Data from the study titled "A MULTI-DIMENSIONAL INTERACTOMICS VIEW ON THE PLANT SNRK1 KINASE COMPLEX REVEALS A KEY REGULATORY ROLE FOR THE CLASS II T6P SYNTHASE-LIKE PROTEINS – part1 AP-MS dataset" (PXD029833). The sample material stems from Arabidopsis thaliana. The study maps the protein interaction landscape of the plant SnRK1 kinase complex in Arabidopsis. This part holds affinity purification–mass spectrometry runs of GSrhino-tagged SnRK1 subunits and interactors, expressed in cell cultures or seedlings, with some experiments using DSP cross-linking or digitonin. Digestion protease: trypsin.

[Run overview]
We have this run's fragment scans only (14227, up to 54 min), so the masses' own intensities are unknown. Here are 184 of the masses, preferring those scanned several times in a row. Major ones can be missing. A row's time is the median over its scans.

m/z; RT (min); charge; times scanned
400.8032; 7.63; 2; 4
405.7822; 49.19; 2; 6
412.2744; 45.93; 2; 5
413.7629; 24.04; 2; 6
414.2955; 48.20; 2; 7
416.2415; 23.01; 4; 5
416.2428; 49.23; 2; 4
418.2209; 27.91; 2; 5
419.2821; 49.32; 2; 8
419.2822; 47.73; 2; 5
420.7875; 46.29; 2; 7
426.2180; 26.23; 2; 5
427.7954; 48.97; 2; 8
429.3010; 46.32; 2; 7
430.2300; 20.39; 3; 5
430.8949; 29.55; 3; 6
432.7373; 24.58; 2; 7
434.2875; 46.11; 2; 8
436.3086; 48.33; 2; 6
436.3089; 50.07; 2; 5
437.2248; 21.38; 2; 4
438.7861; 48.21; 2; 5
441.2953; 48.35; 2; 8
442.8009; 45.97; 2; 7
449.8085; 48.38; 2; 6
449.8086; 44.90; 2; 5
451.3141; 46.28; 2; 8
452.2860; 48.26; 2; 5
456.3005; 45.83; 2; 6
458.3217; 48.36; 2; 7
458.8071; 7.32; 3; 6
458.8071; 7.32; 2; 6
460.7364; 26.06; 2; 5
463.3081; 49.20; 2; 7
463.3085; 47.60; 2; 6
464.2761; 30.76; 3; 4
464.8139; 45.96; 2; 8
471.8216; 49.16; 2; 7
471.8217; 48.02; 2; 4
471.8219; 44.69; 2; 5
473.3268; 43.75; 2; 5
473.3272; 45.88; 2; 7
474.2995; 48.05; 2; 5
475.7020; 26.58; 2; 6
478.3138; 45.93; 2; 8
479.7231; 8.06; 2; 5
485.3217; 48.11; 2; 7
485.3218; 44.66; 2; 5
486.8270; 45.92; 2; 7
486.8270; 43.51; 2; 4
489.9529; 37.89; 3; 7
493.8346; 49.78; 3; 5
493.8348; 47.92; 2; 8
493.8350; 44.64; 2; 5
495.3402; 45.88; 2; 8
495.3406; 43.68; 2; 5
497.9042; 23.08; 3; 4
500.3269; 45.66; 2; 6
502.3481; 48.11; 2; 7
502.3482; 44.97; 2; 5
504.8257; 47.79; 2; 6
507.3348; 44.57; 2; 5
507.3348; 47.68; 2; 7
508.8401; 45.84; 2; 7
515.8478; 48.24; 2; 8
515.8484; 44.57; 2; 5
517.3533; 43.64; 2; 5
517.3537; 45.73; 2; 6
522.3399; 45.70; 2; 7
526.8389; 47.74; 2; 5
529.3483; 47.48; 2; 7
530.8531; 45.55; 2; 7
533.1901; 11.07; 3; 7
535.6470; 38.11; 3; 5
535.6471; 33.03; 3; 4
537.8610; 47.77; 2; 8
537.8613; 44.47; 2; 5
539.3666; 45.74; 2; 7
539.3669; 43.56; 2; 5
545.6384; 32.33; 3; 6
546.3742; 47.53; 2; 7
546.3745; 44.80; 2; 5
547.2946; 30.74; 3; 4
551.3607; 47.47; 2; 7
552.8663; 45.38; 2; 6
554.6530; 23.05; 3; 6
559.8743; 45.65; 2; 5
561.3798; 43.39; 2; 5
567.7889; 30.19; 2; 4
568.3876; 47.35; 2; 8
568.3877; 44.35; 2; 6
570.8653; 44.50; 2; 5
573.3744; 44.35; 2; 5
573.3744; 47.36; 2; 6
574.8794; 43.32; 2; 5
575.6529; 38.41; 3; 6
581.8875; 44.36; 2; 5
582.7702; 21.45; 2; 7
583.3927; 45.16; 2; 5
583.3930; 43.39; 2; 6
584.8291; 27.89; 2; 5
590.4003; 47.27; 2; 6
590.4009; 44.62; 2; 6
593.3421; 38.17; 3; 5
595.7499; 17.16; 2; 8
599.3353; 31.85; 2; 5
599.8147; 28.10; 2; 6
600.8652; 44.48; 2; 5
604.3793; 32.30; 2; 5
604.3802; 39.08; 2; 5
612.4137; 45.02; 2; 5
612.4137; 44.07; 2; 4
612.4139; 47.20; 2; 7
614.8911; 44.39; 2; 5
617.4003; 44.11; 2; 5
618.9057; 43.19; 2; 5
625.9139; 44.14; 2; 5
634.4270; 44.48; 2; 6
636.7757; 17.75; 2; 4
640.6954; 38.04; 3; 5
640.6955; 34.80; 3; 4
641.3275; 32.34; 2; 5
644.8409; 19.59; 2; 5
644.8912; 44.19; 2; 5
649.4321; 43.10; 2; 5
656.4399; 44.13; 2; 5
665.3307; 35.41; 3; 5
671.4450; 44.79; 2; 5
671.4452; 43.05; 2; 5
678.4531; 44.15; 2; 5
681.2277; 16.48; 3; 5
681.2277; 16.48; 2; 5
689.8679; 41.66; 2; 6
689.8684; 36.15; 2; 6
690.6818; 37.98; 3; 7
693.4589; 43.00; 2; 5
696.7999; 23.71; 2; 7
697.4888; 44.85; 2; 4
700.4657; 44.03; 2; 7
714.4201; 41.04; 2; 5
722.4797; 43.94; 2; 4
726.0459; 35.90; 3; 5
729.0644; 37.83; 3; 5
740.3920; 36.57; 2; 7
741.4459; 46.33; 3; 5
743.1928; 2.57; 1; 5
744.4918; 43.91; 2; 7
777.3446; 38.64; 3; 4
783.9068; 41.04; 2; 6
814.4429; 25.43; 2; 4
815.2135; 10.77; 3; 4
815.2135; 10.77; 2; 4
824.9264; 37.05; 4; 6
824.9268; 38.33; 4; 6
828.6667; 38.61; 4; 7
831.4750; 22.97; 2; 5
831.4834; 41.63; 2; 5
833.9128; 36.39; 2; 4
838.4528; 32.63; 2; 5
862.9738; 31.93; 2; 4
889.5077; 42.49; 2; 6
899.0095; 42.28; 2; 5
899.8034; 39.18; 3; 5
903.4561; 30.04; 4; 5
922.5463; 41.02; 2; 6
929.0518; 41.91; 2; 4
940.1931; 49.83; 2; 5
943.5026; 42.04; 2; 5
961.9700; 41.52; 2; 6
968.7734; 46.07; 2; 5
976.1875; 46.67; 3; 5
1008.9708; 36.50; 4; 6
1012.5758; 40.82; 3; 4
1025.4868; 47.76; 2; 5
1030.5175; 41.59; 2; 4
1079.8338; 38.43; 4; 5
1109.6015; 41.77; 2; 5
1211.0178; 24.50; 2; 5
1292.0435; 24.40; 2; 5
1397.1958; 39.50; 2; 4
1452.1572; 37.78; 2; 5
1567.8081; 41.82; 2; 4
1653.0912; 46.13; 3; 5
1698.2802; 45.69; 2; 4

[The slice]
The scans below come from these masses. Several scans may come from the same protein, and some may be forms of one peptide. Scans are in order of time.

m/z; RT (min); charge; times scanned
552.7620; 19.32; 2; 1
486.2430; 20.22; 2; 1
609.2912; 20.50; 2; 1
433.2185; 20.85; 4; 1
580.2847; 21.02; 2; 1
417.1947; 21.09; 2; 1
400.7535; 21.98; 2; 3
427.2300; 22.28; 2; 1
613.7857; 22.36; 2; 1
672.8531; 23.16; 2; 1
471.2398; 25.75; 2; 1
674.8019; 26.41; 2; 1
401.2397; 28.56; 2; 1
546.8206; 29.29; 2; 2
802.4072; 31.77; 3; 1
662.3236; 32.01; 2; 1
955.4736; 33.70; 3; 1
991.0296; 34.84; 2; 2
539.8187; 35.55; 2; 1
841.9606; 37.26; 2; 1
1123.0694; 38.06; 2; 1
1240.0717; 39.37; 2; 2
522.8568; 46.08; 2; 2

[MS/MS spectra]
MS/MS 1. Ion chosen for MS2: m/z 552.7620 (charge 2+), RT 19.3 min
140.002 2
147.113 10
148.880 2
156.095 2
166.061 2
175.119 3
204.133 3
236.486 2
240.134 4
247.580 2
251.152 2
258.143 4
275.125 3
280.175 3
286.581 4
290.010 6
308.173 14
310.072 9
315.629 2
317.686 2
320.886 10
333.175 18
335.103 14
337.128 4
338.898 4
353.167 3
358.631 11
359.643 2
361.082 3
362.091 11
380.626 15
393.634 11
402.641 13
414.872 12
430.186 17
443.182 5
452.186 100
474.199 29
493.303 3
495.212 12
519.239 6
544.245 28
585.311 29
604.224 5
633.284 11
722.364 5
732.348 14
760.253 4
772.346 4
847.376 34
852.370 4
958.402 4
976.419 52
Matches:
- KEDVNGEGEK, 0.99
Fragment annotation:
- 147.113: y1
- 240.134: b2-H2O
- 258.143: b2
- 333.175: y3
- 519.239: y5
- 544.245: prec-NH3++
- 633.284: y6
- 732.348: y7
- 772.346: b7
- 847.376: y8
- 958.402: b9
- 976.419: y9

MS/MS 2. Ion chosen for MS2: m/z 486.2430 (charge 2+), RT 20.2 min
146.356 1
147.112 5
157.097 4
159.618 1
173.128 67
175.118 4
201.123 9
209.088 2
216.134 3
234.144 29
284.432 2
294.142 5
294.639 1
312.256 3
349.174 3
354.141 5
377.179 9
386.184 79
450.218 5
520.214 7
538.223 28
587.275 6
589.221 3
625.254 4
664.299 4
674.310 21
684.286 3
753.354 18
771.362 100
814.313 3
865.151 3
Matches:
- SLPSHTDSK, 0.99
Fragment annotation:
- 147.112: y1
- 173.128: a2
- 201.123: b2
- 216.134: y2-H2O
- 234.144: y2
- 294.142: y5++
- 349.174: y3
- 354.141: internal-HTD
- 377.179: y7-H2O++
- 386.184: y7++
- 450.218: y4
- 538.223: internal-PSHTD
- 587.275: y5
- 625.254: internal-PSHTDS
- 674.310: y6
- 753.354: y7-H2O
- 771.362: y7

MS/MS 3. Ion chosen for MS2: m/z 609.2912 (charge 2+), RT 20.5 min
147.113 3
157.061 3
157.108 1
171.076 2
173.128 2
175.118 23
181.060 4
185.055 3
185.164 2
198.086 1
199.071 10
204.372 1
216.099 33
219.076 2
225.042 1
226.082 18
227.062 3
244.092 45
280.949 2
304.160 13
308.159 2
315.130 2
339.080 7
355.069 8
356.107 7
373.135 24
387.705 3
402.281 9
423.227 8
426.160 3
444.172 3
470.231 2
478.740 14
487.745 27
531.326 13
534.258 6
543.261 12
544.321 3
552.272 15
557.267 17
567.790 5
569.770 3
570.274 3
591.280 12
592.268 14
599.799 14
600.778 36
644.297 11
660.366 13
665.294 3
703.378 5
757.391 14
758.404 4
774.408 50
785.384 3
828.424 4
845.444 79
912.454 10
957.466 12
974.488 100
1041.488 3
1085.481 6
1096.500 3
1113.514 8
Matches:
- NEEANEEVKR, 0.99
Fragment annotation:
- 157.108: y1-H2O
- 175.118: y1
- 216.099: a2
- 226.082: b2-H2O
- 244.092: b2
- 315.130: internal-EAN
- 356.107: b3-NH3
- 373.135: b3
- 387.705: y6++
- 402.281: y3
- 423.227: y7++
- 426.160: b4-H2O
- 444.172: b4
- 478.740: y8-H2O++
- 487.745: y8++
- 531.326: y4
- 543.261: y9-H2O++
- 552.272: y9++
- 600.778: prec-NH3++
- 660.366: y5
- 774.408: y6
- 828.424: y7-NH3
- 845.444: y7
- 957.466: y8-NH3
- 974.488: y8

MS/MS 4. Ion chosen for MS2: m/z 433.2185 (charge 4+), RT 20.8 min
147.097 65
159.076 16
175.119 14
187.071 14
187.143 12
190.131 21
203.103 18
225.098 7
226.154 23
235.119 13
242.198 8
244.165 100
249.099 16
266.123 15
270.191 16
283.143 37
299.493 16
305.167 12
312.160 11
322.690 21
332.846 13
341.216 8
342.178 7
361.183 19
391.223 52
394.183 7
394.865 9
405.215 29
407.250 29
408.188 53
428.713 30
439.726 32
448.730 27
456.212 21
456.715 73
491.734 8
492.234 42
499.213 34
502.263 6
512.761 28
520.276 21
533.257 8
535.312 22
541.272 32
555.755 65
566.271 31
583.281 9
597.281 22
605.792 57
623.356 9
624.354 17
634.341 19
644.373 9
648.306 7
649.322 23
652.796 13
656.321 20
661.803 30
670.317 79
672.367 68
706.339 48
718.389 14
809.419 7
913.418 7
Matches:
- RLHQHHSQGEEFPK, 0.99
Fragment annotation:
- 159.076: internal-GE-CO
- 187.071: internal-GE
- 225.098: internal-HS
- 226.154: y2-H2O
- 242.198: a2
- 244.165: y2
- 266.123: internal-HQ
- 270.191: b2
- 299.493: b7+++
- 342.178: b8+++
- 361.183: b9+++
- 405.215: b6++
- 407.250: b3
- 428.713: prec-H2O++++
- 439.726: b7-H2O++
- 448.730: b7++
- 502.263: y4-H2O
- 512.761: b8++
- 520.276: y4
- 535.312: b4
- 541.272: b9++
- 597.281: b10-NH3++
- 605.792: b10++
- 644.373: a5
- 649.322: y5
- 661.803: b11-NH3++
- 670.317: b11++
- 672.367: b5
- 706.339: y6
- 809.419: b6

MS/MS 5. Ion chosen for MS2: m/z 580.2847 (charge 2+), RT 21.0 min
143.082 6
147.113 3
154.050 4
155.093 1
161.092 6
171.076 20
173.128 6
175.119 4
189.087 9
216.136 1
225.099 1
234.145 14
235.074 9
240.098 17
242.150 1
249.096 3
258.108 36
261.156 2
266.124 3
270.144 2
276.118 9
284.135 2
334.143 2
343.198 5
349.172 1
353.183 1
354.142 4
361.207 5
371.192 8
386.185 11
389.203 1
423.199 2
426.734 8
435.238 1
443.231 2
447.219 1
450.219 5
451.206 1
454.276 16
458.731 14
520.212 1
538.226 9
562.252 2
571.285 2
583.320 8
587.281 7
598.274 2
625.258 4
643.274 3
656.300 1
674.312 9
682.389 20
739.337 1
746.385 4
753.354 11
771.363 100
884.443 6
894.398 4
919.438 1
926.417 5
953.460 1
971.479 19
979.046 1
Compared with scan 2, the neutral mass is about 188.08 Da heavier. The peaks in common include scan 2's y1, y2, y3, y4, y5, y6, y7 and y7++. Shifted by that mass: scan 2's b2 to 389.203 (b4 here).
Matches:
- STSLPSHTDSK, 0.99
Fragment annotation:
- 147.113: y1
- 161.092: a2
- 171.076: b2-H2O
- 189.087: b2
- 216.136: y2-H2O
- 225.099: internal-SH
- 234.145: y2
- 258.108: b3-H2O
- 276.118: b3
- 349.172: y3
- 354.142: internal-HTD
- 361.207: a4
- 371.192: b4-H2O
- 386.185: y7++
- 389.203: b4
- 423.199: internal-PSHT
- 435.238: internal-LPSH
- 450.219: y4
- 538.226: internal-PSHTD
- 587.281: y5
- 625.258: internal-PSHTDS
- 656.300: y6-H2O
- 674.312: y6
- 753.354: y7-H2O
- 771.363: y7
- 884.443: y8
- 926.417: b9
- 971.479: y9

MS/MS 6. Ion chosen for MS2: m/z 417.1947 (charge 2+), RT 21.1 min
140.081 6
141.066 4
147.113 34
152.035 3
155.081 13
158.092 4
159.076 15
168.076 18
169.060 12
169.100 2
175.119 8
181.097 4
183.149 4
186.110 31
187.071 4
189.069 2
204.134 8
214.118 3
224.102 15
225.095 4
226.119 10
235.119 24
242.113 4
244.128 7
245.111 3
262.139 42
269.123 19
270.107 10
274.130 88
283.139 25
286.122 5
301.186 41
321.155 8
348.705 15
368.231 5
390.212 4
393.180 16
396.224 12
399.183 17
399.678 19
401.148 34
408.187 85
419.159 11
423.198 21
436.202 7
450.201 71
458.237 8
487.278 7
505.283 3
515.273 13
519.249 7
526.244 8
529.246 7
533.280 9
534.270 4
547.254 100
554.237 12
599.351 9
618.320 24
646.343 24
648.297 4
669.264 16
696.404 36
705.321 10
Matches:
- QGTPGMDK, 0.99
Fragment annotation:
- 141.066: internal-GT-H2O
- 147.113: y1
- 155.081: internal-PG
- 158.092: a2
- 159.076: internal-GT
- 168.076: b2-H2O
- 169.060: b2-NH3
- 189.069: internal-GM
- 244.128: y2-H2O
- 245.111: y2-NH3
- 262.139: y2
- 269.123: b3-H2O
- 270.107: b3-NH3
- 274.130: y5++
- 286.122: internal-PGM
- 393.180: y3
- 401.148: internal-PGMD
- 408.187: prec-H2O++
- 423.198: b5-H2O
- 450.201: y4
- 529.246: y5-H2O
- 547.254: y5
- 554.237: b6-H2O
- 648.297: y6
- 669.264: b7-H2O
- 705.321: y7

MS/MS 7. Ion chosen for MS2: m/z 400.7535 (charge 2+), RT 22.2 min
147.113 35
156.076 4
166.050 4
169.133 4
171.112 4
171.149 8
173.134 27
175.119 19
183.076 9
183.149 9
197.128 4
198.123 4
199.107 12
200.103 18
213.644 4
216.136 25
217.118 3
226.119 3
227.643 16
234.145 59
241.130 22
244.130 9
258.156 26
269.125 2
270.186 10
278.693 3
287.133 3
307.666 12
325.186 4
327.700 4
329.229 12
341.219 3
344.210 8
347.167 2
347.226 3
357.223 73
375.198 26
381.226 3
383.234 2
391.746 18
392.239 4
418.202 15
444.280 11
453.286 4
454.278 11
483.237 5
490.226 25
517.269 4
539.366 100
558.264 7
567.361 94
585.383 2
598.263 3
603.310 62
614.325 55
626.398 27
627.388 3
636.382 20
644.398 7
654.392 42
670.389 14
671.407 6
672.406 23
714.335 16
Matches:
- TRVPISK, 0.90
Fragment annotation:
- 147.113: y1
- 169.133: internal-VP-CO
- 197.128: internal-VP
- 216.136: y2-H2O
- 217.118: y2-NH3
- 227.643: b4++
- 234.145: y2
- 241.130: b2-NH3
- 258.156: b2
- 327.700: b6++
- 329.229: a3
- 347.226: y3
- 357.223: b3
- 391.746: prec-H2O++
- 392.239: prec-NH3++
- 444.280: y4
- 454.278: b4
- 539.366: a5
- 567.361: b5
- 626.398: a6
- 636.382: b6-H2O
- 654.392: b6

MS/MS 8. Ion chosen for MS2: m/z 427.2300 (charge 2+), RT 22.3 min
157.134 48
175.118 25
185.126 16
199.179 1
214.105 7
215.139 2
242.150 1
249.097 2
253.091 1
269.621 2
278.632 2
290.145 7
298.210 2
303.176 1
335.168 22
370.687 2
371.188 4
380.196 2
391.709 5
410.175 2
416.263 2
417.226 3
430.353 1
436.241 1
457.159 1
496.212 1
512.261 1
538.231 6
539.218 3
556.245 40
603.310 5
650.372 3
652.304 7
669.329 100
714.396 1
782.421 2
Matches:
- AILEHDR, 0.99
Fragment annotation:
- 157.134: a2
- 175.118: y1
- 185.126: b2
- 253.091: internal-HD
- 269.621: y4-H2O++
- 290.145: y2
- 298.210: b3
- 335.168: y5++
- 391.709: y6++
- 410.175: y3-NH3
- 538.231: y4-H2O
- 539.218: y4-NH3
- 556.245: y4
- 652.304: y5-NH3
- 669.329: y5
- 782.421: y6

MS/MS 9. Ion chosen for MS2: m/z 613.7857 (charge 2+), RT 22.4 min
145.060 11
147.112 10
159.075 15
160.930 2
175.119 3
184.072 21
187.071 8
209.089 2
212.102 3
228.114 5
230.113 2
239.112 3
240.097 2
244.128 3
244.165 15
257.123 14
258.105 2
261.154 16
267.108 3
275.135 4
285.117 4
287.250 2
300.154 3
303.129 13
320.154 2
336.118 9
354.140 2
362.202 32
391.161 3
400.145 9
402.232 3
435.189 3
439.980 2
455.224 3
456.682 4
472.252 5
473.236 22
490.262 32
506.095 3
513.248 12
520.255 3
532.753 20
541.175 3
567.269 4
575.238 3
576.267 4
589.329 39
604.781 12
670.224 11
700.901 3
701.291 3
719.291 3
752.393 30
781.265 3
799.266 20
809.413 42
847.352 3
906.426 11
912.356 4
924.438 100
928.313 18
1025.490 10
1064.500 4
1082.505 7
Matches:
- GSGTN(+0.98)GYVQTNK, 0.99
Fragment annotation:
- 145.060: b2
- 147.112: y1
- 159.075: internal-GT
- 184.072: b3-H2O
- 212.102: internal-QT-H2O
- 230.113: internal-QT
- 244.128: y2-NH3
- 261.154: y2
- 275.135: a4
- 285.117: b4-H2O
- 303.129: b4
- 336.118: internal-N(+0.98)GY
- 362.202: y3
- 400.145: b5-H2O
- 435.189: internal-N(+0.98)GYV
- 472.252: y4-H2O
- 473.236: y4-NH3
- 490.262: y4
- 513.248: y9++
- 532.753: y10-H2O++
- 576.267: y11-H2O++
- 589.329: y5
- 604.781: prec-H2O++
- 719.291: b8-H2O
- 752.393: y6
- 809.413: y7
- 847.352: b9-H2O
- 906.426: y8-H2O
- 924.438: y8
- 1025.490: y9
- 1064.500: y10-H2O
- 1082.505: y10

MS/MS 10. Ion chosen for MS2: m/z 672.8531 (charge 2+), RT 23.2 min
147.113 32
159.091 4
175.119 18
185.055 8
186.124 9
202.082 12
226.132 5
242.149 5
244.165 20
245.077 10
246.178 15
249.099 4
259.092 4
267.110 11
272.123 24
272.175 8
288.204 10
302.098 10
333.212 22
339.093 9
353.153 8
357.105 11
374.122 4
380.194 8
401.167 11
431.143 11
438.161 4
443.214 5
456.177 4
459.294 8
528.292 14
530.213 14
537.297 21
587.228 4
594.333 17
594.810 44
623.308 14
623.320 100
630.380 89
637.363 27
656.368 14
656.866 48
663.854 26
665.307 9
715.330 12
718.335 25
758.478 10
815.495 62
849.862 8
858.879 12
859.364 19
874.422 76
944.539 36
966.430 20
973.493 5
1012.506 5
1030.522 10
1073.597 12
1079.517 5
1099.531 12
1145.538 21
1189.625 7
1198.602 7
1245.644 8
Matches:
- VGDEEGKPTVSVK, 0.99
Fragment annotation:
- 147.113: y1
- 186.124: internal-GK
- 245.077: internal-DE
- 246.178: y2
- 259.092: internal-EE
- 272.123: b3
- 302.098: internal-GDE
- 333.212: y3
- 374.122: internal-DEE
- 401.167: b4
- 431.143: internal-GDEE
- 528.292: y10-H2O++
- 530.213: b5
- 537.297: y10++
- 587.228: b6
- 594.810: y11++
- 623.320: y12++
- 630.380: y6
- 663.854: prec-H2O++
- 715.330: b7
- 758.478: y7
- 815.495: y8
- 944.539: y9
- 1012.506: b10
- 1073.597: y10
- 1099.531: b11
- 1198.602: b12
- 1245.644: y12

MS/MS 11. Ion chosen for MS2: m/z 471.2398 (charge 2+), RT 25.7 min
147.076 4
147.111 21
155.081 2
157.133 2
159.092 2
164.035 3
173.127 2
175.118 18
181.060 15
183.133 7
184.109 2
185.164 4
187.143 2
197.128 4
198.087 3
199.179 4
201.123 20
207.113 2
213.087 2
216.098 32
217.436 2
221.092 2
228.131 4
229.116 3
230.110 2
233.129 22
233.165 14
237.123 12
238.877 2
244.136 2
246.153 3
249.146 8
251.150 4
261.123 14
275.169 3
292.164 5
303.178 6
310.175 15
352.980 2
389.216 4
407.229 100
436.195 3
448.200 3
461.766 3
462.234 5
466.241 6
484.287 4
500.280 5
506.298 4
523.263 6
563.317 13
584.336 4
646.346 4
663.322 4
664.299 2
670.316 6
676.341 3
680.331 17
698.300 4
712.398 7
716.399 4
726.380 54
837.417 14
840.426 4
Matches:
- SQYGVPYK, 0.99
Fragment annotation:
- 147.111: y1
- 197.128: internal-VP
- 198.087: b2-H2O
- 216.098: b2
- 221.092: internal-YG
- 233.129: internal-PY-CO
- 261.123: internal-PY
- 292.164: y2-H2O
- 310.175: y2
- 389.216: y3-H2O
- 407.229: y3
- 462.234: prec-H2O++
- 506.298: y4
- 563.317: y5
- 726.380: y6
- 837.417: y7-NH3

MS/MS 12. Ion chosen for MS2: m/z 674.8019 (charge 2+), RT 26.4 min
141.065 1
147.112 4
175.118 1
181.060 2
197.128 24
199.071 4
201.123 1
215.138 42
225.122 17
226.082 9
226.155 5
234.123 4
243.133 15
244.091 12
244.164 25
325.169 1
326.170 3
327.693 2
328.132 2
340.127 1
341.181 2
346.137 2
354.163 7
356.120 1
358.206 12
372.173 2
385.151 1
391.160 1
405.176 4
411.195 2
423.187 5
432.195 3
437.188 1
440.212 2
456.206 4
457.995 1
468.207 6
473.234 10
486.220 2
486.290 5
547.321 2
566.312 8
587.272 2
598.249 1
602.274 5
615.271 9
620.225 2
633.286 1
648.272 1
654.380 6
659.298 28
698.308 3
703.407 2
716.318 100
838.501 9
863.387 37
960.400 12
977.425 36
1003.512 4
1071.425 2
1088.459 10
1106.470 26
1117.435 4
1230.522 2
Matches:
- ELENFGGEDNPK, 0.99
Fragment annotation:
- 147.112: y1
- 215.138: a2
- 225.122: b2-H2O
- 226.082: internal-EN-H2O
- 226.155: y2-H2O
- 243.133: b2
- 244.091: internal-EN
- 244.164: y2
- 341.181: y3-NH3
- 354.163: b3-H2O
- 358.206: y3
- 372.173: b3
- 391.160: internal-ENF
- 423.187: y8-H2O++
- 432.195: y8++
- 456.206: y4-NH3
- 468.207: b4-H2O
- 473.234: y4
- 486.220: b4
- 602.274: y5
- 615.271: b5-H2O
- 633.286: b5
- 659.298: y6
- 698.308: y7-H2O
- 716.318: y7
- 863.387: y8
- 960.400: y9-NH3
- 977.425: y9
- 1088.459: y10-H2O
- 1106.470: y10

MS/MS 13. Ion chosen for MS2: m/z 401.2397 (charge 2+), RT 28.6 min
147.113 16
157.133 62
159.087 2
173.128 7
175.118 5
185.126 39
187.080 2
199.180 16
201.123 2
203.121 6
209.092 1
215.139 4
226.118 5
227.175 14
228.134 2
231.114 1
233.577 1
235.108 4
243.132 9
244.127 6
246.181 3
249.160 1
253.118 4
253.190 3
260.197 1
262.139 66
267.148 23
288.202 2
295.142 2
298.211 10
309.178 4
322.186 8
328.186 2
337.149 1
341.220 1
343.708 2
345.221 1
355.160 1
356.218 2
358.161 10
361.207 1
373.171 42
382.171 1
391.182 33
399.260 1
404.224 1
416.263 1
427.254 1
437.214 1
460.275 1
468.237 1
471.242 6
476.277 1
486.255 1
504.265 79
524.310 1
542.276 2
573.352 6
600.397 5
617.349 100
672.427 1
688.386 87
Matches:
- LAILEDK, 0.98
Fragment annotation:
- 147.113: y1
- 157.133: a2
- 185.126: b2
- 199.180: internal-IL-CO
- 215.139: internal-LE-CO
- 227.175: internal-IL
- 243.132: internal-LE
- 244.127: y2-H2O
- 262.139: y2
- 298.211: b3
- 309.178: y5++
- 356.218: internal-ILE
- 358.161: internal-LED
- 373.171: y3-H2O
- 391.182: y3
- 427.254: internal-AILE
- 471.242: internal-ILED
- 486.255: y4-H2O
- 504.265: y4
- 617.349: y5
- 688.386: y6

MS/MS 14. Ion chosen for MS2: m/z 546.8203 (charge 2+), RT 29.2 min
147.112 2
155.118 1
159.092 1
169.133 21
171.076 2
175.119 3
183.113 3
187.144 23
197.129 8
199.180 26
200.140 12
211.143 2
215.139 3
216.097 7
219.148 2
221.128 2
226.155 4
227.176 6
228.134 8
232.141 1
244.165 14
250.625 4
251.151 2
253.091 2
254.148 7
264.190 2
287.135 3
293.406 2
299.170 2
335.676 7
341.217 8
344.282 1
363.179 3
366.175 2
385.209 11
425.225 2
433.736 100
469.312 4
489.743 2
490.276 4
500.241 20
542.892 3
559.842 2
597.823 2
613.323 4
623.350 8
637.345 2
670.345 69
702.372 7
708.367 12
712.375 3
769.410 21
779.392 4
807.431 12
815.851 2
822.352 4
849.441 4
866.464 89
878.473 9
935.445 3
Matches:
- ILPVGIHMGR, 0.99
Fragment annotation:
- 169.133: internal-PV-CO
- 175.119: y1
- 197.129: internal-PV
- 199.180: a2
- 211.143: internal-LP
- 227.176: b2
- 232.141: y2
- 251.151: internal-IH
- 254.148: internal-PVG
- 335.676: y6++
- 363.179: y3
- 385.209: y7++
- 425.225: y8-NH3++
- 433.736: y8++
- 490.276: y9++
- 500.241: y4
- 613.323: y5
- 670.345: y6
- 769.410: y7
- 849.441: y8-NH3
- 866.464: y8

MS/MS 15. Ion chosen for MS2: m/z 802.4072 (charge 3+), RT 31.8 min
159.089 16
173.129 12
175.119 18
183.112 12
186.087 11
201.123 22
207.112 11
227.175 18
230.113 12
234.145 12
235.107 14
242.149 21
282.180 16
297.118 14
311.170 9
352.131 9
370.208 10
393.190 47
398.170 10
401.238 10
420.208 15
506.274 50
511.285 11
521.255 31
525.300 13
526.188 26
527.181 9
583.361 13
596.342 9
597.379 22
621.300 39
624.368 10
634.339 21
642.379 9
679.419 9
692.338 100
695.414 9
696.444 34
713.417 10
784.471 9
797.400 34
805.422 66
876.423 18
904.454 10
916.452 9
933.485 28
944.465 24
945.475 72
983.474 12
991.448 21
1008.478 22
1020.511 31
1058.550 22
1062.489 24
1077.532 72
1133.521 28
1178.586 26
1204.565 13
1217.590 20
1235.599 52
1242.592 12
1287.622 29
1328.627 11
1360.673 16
Matches:
- VTVTQLAASGNQGTGSQIADISMR, 0.99
Fragment annotation:
- 173.129: a2
- 175.119: y1
- 183.112: b2-H2O
- 186.087: internal-QG
- 201.123: b2
- 230.113: internal-TQ
- 242.149: internal-QL
- 282.180: b3-H2O
- 393.190: y3
- 401.238: b4
- 506.274: y4
- 511.285: b5-H2O
- 621.300: y5
- 624.368: b6-H2O
- 642.379: b6
- 692.338: y6
- 713.417: b7
- 805.422: y7
- 916.452: y8-NH3
- 933.485: y8
- 1020.511: y9
- 1077.532: y10
- 1178.586: y11
- 1217.590: y12-H2O
- 1235.599: y12

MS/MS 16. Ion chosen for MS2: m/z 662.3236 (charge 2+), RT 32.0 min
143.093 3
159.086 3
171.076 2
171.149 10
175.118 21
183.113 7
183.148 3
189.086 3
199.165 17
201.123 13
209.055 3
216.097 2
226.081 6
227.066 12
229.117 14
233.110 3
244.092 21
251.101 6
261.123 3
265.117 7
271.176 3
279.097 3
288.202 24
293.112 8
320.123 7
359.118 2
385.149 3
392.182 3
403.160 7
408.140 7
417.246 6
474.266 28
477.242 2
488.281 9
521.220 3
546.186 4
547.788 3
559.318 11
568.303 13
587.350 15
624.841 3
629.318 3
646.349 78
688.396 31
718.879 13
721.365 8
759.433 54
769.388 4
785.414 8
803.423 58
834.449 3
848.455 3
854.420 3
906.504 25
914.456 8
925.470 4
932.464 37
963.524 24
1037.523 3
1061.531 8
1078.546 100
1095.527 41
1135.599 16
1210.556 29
Matches:
- LDYEDTIGELR, 0.99
Fragment annotation:
- 175.118: y1
- 201.123: a2
- 229.117: b2
- 271.176: y2-NH3
- 288.202: y2
- 392.182: b3
- 408.140: internal-DYE
- 417.246: y3
- 474.266: y4
- 521.220: b4
- 587.350: y5
- 688.396: y6
- 785.414: y7-H2O
- 803.423: y7
- 914.456: y8-H2O
- 932.464: y8
- 1095.527: y9
- 1210.556: y10

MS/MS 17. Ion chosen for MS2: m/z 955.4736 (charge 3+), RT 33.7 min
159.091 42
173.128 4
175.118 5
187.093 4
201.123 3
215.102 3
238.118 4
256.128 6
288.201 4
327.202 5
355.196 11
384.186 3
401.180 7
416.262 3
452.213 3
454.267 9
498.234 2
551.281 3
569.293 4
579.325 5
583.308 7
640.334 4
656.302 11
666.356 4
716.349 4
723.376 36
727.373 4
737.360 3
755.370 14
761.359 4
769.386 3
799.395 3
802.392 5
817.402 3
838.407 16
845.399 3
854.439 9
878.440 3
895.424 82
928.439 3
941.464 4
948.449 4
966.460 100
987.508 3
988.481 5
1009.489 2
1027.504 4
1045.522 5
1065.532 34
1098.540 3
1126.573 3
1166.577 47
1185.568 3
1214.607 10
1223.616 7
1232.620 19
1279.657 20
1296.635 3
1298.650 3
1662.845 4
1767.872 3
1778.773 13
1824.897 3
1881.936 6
Matches: no peptide assigned

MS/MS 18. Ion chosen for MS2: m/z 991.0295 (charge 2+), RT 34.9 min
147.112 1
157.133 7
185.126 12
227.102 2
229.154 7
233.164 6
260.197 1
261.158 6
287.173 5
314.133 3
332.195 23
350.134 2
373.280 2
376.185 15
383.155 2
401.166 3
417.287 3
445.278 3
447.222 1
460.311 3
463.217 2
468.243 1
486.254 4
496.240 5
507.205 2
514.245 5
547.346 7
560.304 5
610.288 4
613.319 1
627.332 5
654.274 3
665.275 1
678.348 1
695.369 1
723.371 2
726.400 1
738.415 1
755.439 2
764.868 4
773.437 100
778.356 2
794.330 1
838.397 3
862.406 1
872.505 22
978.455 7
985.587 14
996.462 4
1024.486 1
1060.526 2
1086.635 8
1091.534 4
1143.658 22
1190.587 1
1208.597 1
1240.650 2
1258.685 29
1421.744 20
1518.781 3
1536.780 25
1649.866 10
Matches:
- AIFLDYDGTLVPESSIIK, 0.99
Fragment annotation:
- 147.112: y1
- 157.133: a2
- 185.126: b2
- 227.102: internal-PE
- 233.164: internal-IF-CO
- 260.197: y2
- 261.158: internal-IF
- 314.133: internal-PES
- 332.195: b3
- 373.280: y3
- 376.185: internal-FLD
- 401.166: internal-PESS
- 417.287: a4
- 445.278: b4
- 460.311: y4
- 507.205: internal-LDYD
- 514.245: internal-PESSI
- 547.346: y5
- 560.304: b5
- 627.332: internal-PESSII
- 695.369: a6
- 723.371: b6
- 773.437: y7
- 838.397: b7
- 872.505: y8
- 978.455: b9-H2O
- 985.587: y9
- 996.462: b9
- 1086.635: y10
- 1091.534: b10-H2O
- 1143.658: y11
- 1258.685: y12
- 1421.744: y13
- 1518.781: y14-H2O
- 1536.780: y14
- 1649.866: y15

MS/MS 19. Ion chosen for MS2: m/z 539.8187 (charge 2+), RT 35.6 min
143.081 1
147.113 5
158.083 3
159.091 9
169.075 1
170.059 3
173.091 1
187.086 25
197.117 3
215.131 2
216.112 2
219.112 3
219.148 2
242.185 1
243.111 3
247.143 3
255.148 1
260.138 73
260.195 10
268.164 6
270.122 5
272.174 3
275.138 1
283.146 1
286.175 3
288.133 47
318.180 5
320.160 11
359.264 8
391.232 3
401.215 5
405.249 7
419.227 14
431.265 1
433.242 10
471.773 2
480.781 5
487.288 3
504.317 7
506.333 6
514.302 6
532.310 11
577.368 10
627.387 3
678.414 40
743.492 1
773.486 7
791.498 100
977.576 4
Matches:
- TWLTAFVLK, 0.99
Fragment annotation:
- 147.113: y1
- 159.091: Imm-W
- 173.091: internal-TA
- 219.112: internal-AF
- 219.148: internal-FV-CO
- 242.185: y2-H2O
- 247.143: internal-FV
- 260.138: a2
- 260.195: y2
- 268.164: internal-LTA-H2O
- 270.122: b2-H2O
- 286.175: internal-LTA
- 288.133: b2
- 318.180: internal-AFV
- 320.160: internal-TAF
- 359.264: y3
- 401.215: b3
- 419.227: internal-TAFV
- 431.265: internal-AFVL
- 433.242: internal-LTAF
- 480.781: y8-NH3++
- 506.333: y4
- 577.368: y5
- 678.414: y6
- 773.486: y7-H2O
- 791.498: y7
- 977.576: y8

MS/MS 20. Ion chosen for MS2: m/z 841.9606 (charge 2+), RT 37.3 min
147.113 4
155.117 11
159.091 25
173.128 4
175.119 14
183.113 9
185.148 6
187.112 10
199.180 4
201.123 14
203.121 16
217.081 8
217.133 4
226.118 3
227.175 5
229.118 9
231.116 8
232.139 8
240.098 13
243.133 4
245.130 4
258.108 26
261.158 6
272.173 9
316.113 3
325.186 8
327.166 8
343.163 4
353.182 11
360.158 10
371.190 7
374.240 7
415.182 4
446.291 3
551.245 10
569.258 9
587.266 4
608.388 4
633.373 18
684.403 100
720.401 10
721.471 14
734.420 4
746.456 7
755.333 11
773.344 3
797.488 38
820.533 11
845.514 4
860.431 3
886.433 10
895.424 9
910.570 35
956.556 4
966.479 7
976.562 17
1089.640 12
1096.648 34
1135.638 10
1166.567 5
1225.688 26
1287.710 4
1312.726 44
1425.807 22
Matches:
- EQISEWLIPLLEGR, 0.99
Fragment annotation:
- 159.091: Imm-W
- 173.128: internal-IS-CO
- 175.119: y1
- 183.113: internal-IS-H2O
- 199.180: internal-LI-CO
- 201.123: internal-IS
- 217.081: internal-SE
- 227.175: internal-LI
- 232.139: y2
- 240.098: b2-H2O
- 243.133: internal-LE
- 258.108: b2
- 353.182: b3-H2O
- 371.190: b3
- 569.258: b5-H2O
- 587.266: b5
- 684.403: y6
- 755.333: b6-H2O
- 773.344: b6
- 797.488: y7
- 886.433: b7
- 910.570: y8
- 1096.648: y9
- 1225.688: y10
- 1312.726: y11
- 1425.807: y12

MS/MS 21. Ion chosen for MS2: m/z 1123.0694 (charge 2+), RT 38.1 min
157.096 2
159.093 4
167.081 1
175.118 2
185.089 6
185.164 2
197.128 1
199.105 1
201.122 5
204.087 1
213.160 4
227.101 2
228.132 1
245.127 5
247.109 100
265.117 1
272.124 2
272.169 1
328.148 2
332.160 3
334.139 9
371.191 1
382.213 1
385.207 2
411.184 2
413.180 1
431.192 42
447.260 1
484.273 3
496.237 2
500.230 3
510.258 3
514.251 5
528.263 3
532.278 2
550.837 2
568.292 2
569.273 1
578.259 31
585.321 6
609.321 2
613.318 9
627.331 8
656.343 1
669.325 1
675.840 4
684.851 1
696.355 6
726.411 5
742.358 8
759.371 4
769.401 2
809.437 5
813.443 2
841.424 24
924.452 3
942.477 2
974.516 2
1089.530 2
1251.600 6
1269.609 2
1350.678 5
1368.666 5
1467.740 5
Matches:
- VLEDGVLDPETTVVSIFPSPM, 0.99
Fragment annotation:
- 157.096: internal-GV
- 167.081: internal-PS-H2O
- 185.089: internal-PS
- 185.164: a2
- 199.105: internal-PE-CO
- 201.122: internal-TV
- 213.160: b2
- 227.101: internal-PE
- 245.127: internal-FP
- 247.109: y2
- 272.124: internal-DGV
- 328.148: internal-PET
- 332.160: internal-FPS
- 334.139: y3
- 385.207: internal-DGVL
- 413.180: y4-H2O
- 431.192: y4
- 447.260: internal-VSIF
- 496.237: b5-H2O
- 514.251: b5
- 528.263: internal-PETTV
- 578.259: y5
- 585.321: a6
- 613.318: b6
- 627.331: internal-PETTVV
- 726.411: b7
- 841.424: b8
- 1251.600: b12-H2O
- 1269.609: b12
- 1350.678: b13-H2O
- 1368.666: b13
- 1467.740: b14

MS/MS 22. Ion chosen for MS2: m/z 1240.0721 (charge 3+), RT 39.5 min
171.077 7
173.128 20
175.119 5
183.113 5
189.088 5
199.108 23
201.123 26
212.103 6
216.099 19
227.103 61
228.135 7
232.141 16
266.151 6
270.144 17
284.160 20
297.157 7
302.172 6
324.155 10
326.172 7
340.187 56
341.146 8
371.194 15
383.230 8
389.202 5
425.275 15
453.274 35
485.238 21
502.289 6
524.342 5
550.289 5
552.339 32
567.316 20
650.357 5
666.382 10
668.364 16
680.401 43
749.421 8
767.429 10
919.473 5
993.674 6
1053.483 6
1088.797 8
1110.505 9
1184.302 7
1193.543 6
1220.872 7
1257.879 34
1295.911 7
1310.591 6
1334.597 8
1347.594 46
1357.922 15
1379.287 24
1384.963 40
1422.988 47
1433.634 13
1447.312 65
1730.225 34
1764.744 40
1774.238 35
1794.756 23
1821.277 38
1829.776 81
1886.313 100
Matches: not identified

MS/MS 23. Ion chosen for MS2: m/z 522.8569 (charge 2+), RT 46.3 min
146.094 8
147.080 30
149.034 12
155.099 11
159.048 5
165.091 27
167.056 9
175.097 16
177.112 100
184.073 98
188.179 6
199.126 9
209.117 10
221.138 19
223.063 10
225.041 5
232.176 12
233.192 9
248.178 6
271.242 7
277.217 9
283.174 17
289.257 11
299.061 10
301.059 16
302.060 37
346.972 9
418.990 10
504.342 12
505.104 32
Matches: no peptide assigned

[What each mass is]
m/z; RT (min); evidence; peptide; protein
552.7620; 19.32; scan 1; KEDVNGEGEK; Expressed protein (Q9SL96)
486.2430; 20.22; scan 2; SLPSHTDSK; Expressed protein (Q9SL96)
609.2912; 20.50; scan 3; NEEANEEVKR; Uncharacterized protein (A0A178V0R0)
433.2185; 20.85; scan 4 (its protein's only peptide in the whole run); RLHQHHSQGEEFPK; Zinc finger PHD-type domain-containing protein (A0A654EK13) (rests on one peptide)
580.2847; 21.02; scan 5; STSLPSHTDSK; Expressed protein (Q9SL96)
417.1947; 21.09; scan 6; QGTPGMDK; TPS9
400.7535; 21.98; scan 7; TRVPISK; Uncharacterized protein (A0A178V0R0)
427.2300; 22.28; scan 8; AILEHDR; Ubiquitin carboxyl-terminal hydrolase 26 (A0A7G2ESJ4)
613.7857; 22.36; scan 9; GSGTN(+0.98)GYVQTNK; Ubiquitin carboxyl-terminal hydrolase 26 (A0A7G2ESJ4)
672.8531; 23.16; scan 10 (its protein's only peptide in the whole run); VGDEEGKPTVSVK; CYP95 (rests on one peptide)
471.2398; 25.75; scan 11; SQYGVPYK; APUM2 (or a close relative)
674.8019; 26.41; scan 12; ELENFGGEDNPK; Uncharacterized protein (A0A178V0R0)
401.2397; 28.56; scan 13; LAILEDK; Ubiquitin carboxyl-terminal hydrolase 26 (A0A7G2ESJ4)
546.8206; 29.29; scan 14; ILPVGIHMGR; TPS9
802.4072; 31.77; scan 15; VTVTQLAASGNQGTGSQIADISMR; UBA2C
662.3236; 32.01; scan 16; LDYEDTIGELR; KRR1 family protein (F4J5D3)
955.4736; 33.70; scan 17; no label; -
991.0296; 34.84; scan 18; AIFLDYDGTLVPESSIIK; TPS9
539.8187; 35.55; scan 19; TWLTAFVLK; A2M of Bos taurus, a contaminant
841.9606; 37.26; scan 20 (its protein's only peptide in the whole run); EQISEWLIPLLEGR; IBR3 (rests on one peptide)
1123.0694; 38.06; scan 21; VLEDGVLDPETTVVSIFPSPM; APS4 (or a close relative)
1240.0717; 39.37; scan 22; no label; -
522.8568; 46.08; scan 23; no label; -

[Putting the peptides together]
- Scans 1, 2 and 5: 3 peptides of Expressed protein (At2g25670, Q9SL96). These scans cover residues 92-102 and 199-208 of its 318 residues.
- Scans 3, 7 and 12: 3 peptides of Uncharacterized protein (AXX17_At4g03010, A0A178V0R0). These scans cover residues 479-488, 495-506 and 616-622 of its 855 residues.
- Scans 6, 14 and 18: 3 peptides of Probable alpha,alpha-trehalose-phosphate synthase [UDP-forming] 9 (TPS9, Q9LRA7). These scans cover residues 301-310, 455-462 and 593-610 of its 867 residues.
- Scans 8, 9 and 13: 3 peptides of Ubiquitin carboxyl-terminal hydrolase 26 (AT9943_LOCUS13164, A0A7G2ESJ4). These scans cover residues 12-23, 57-63 and 71-77 of its 1658 residues.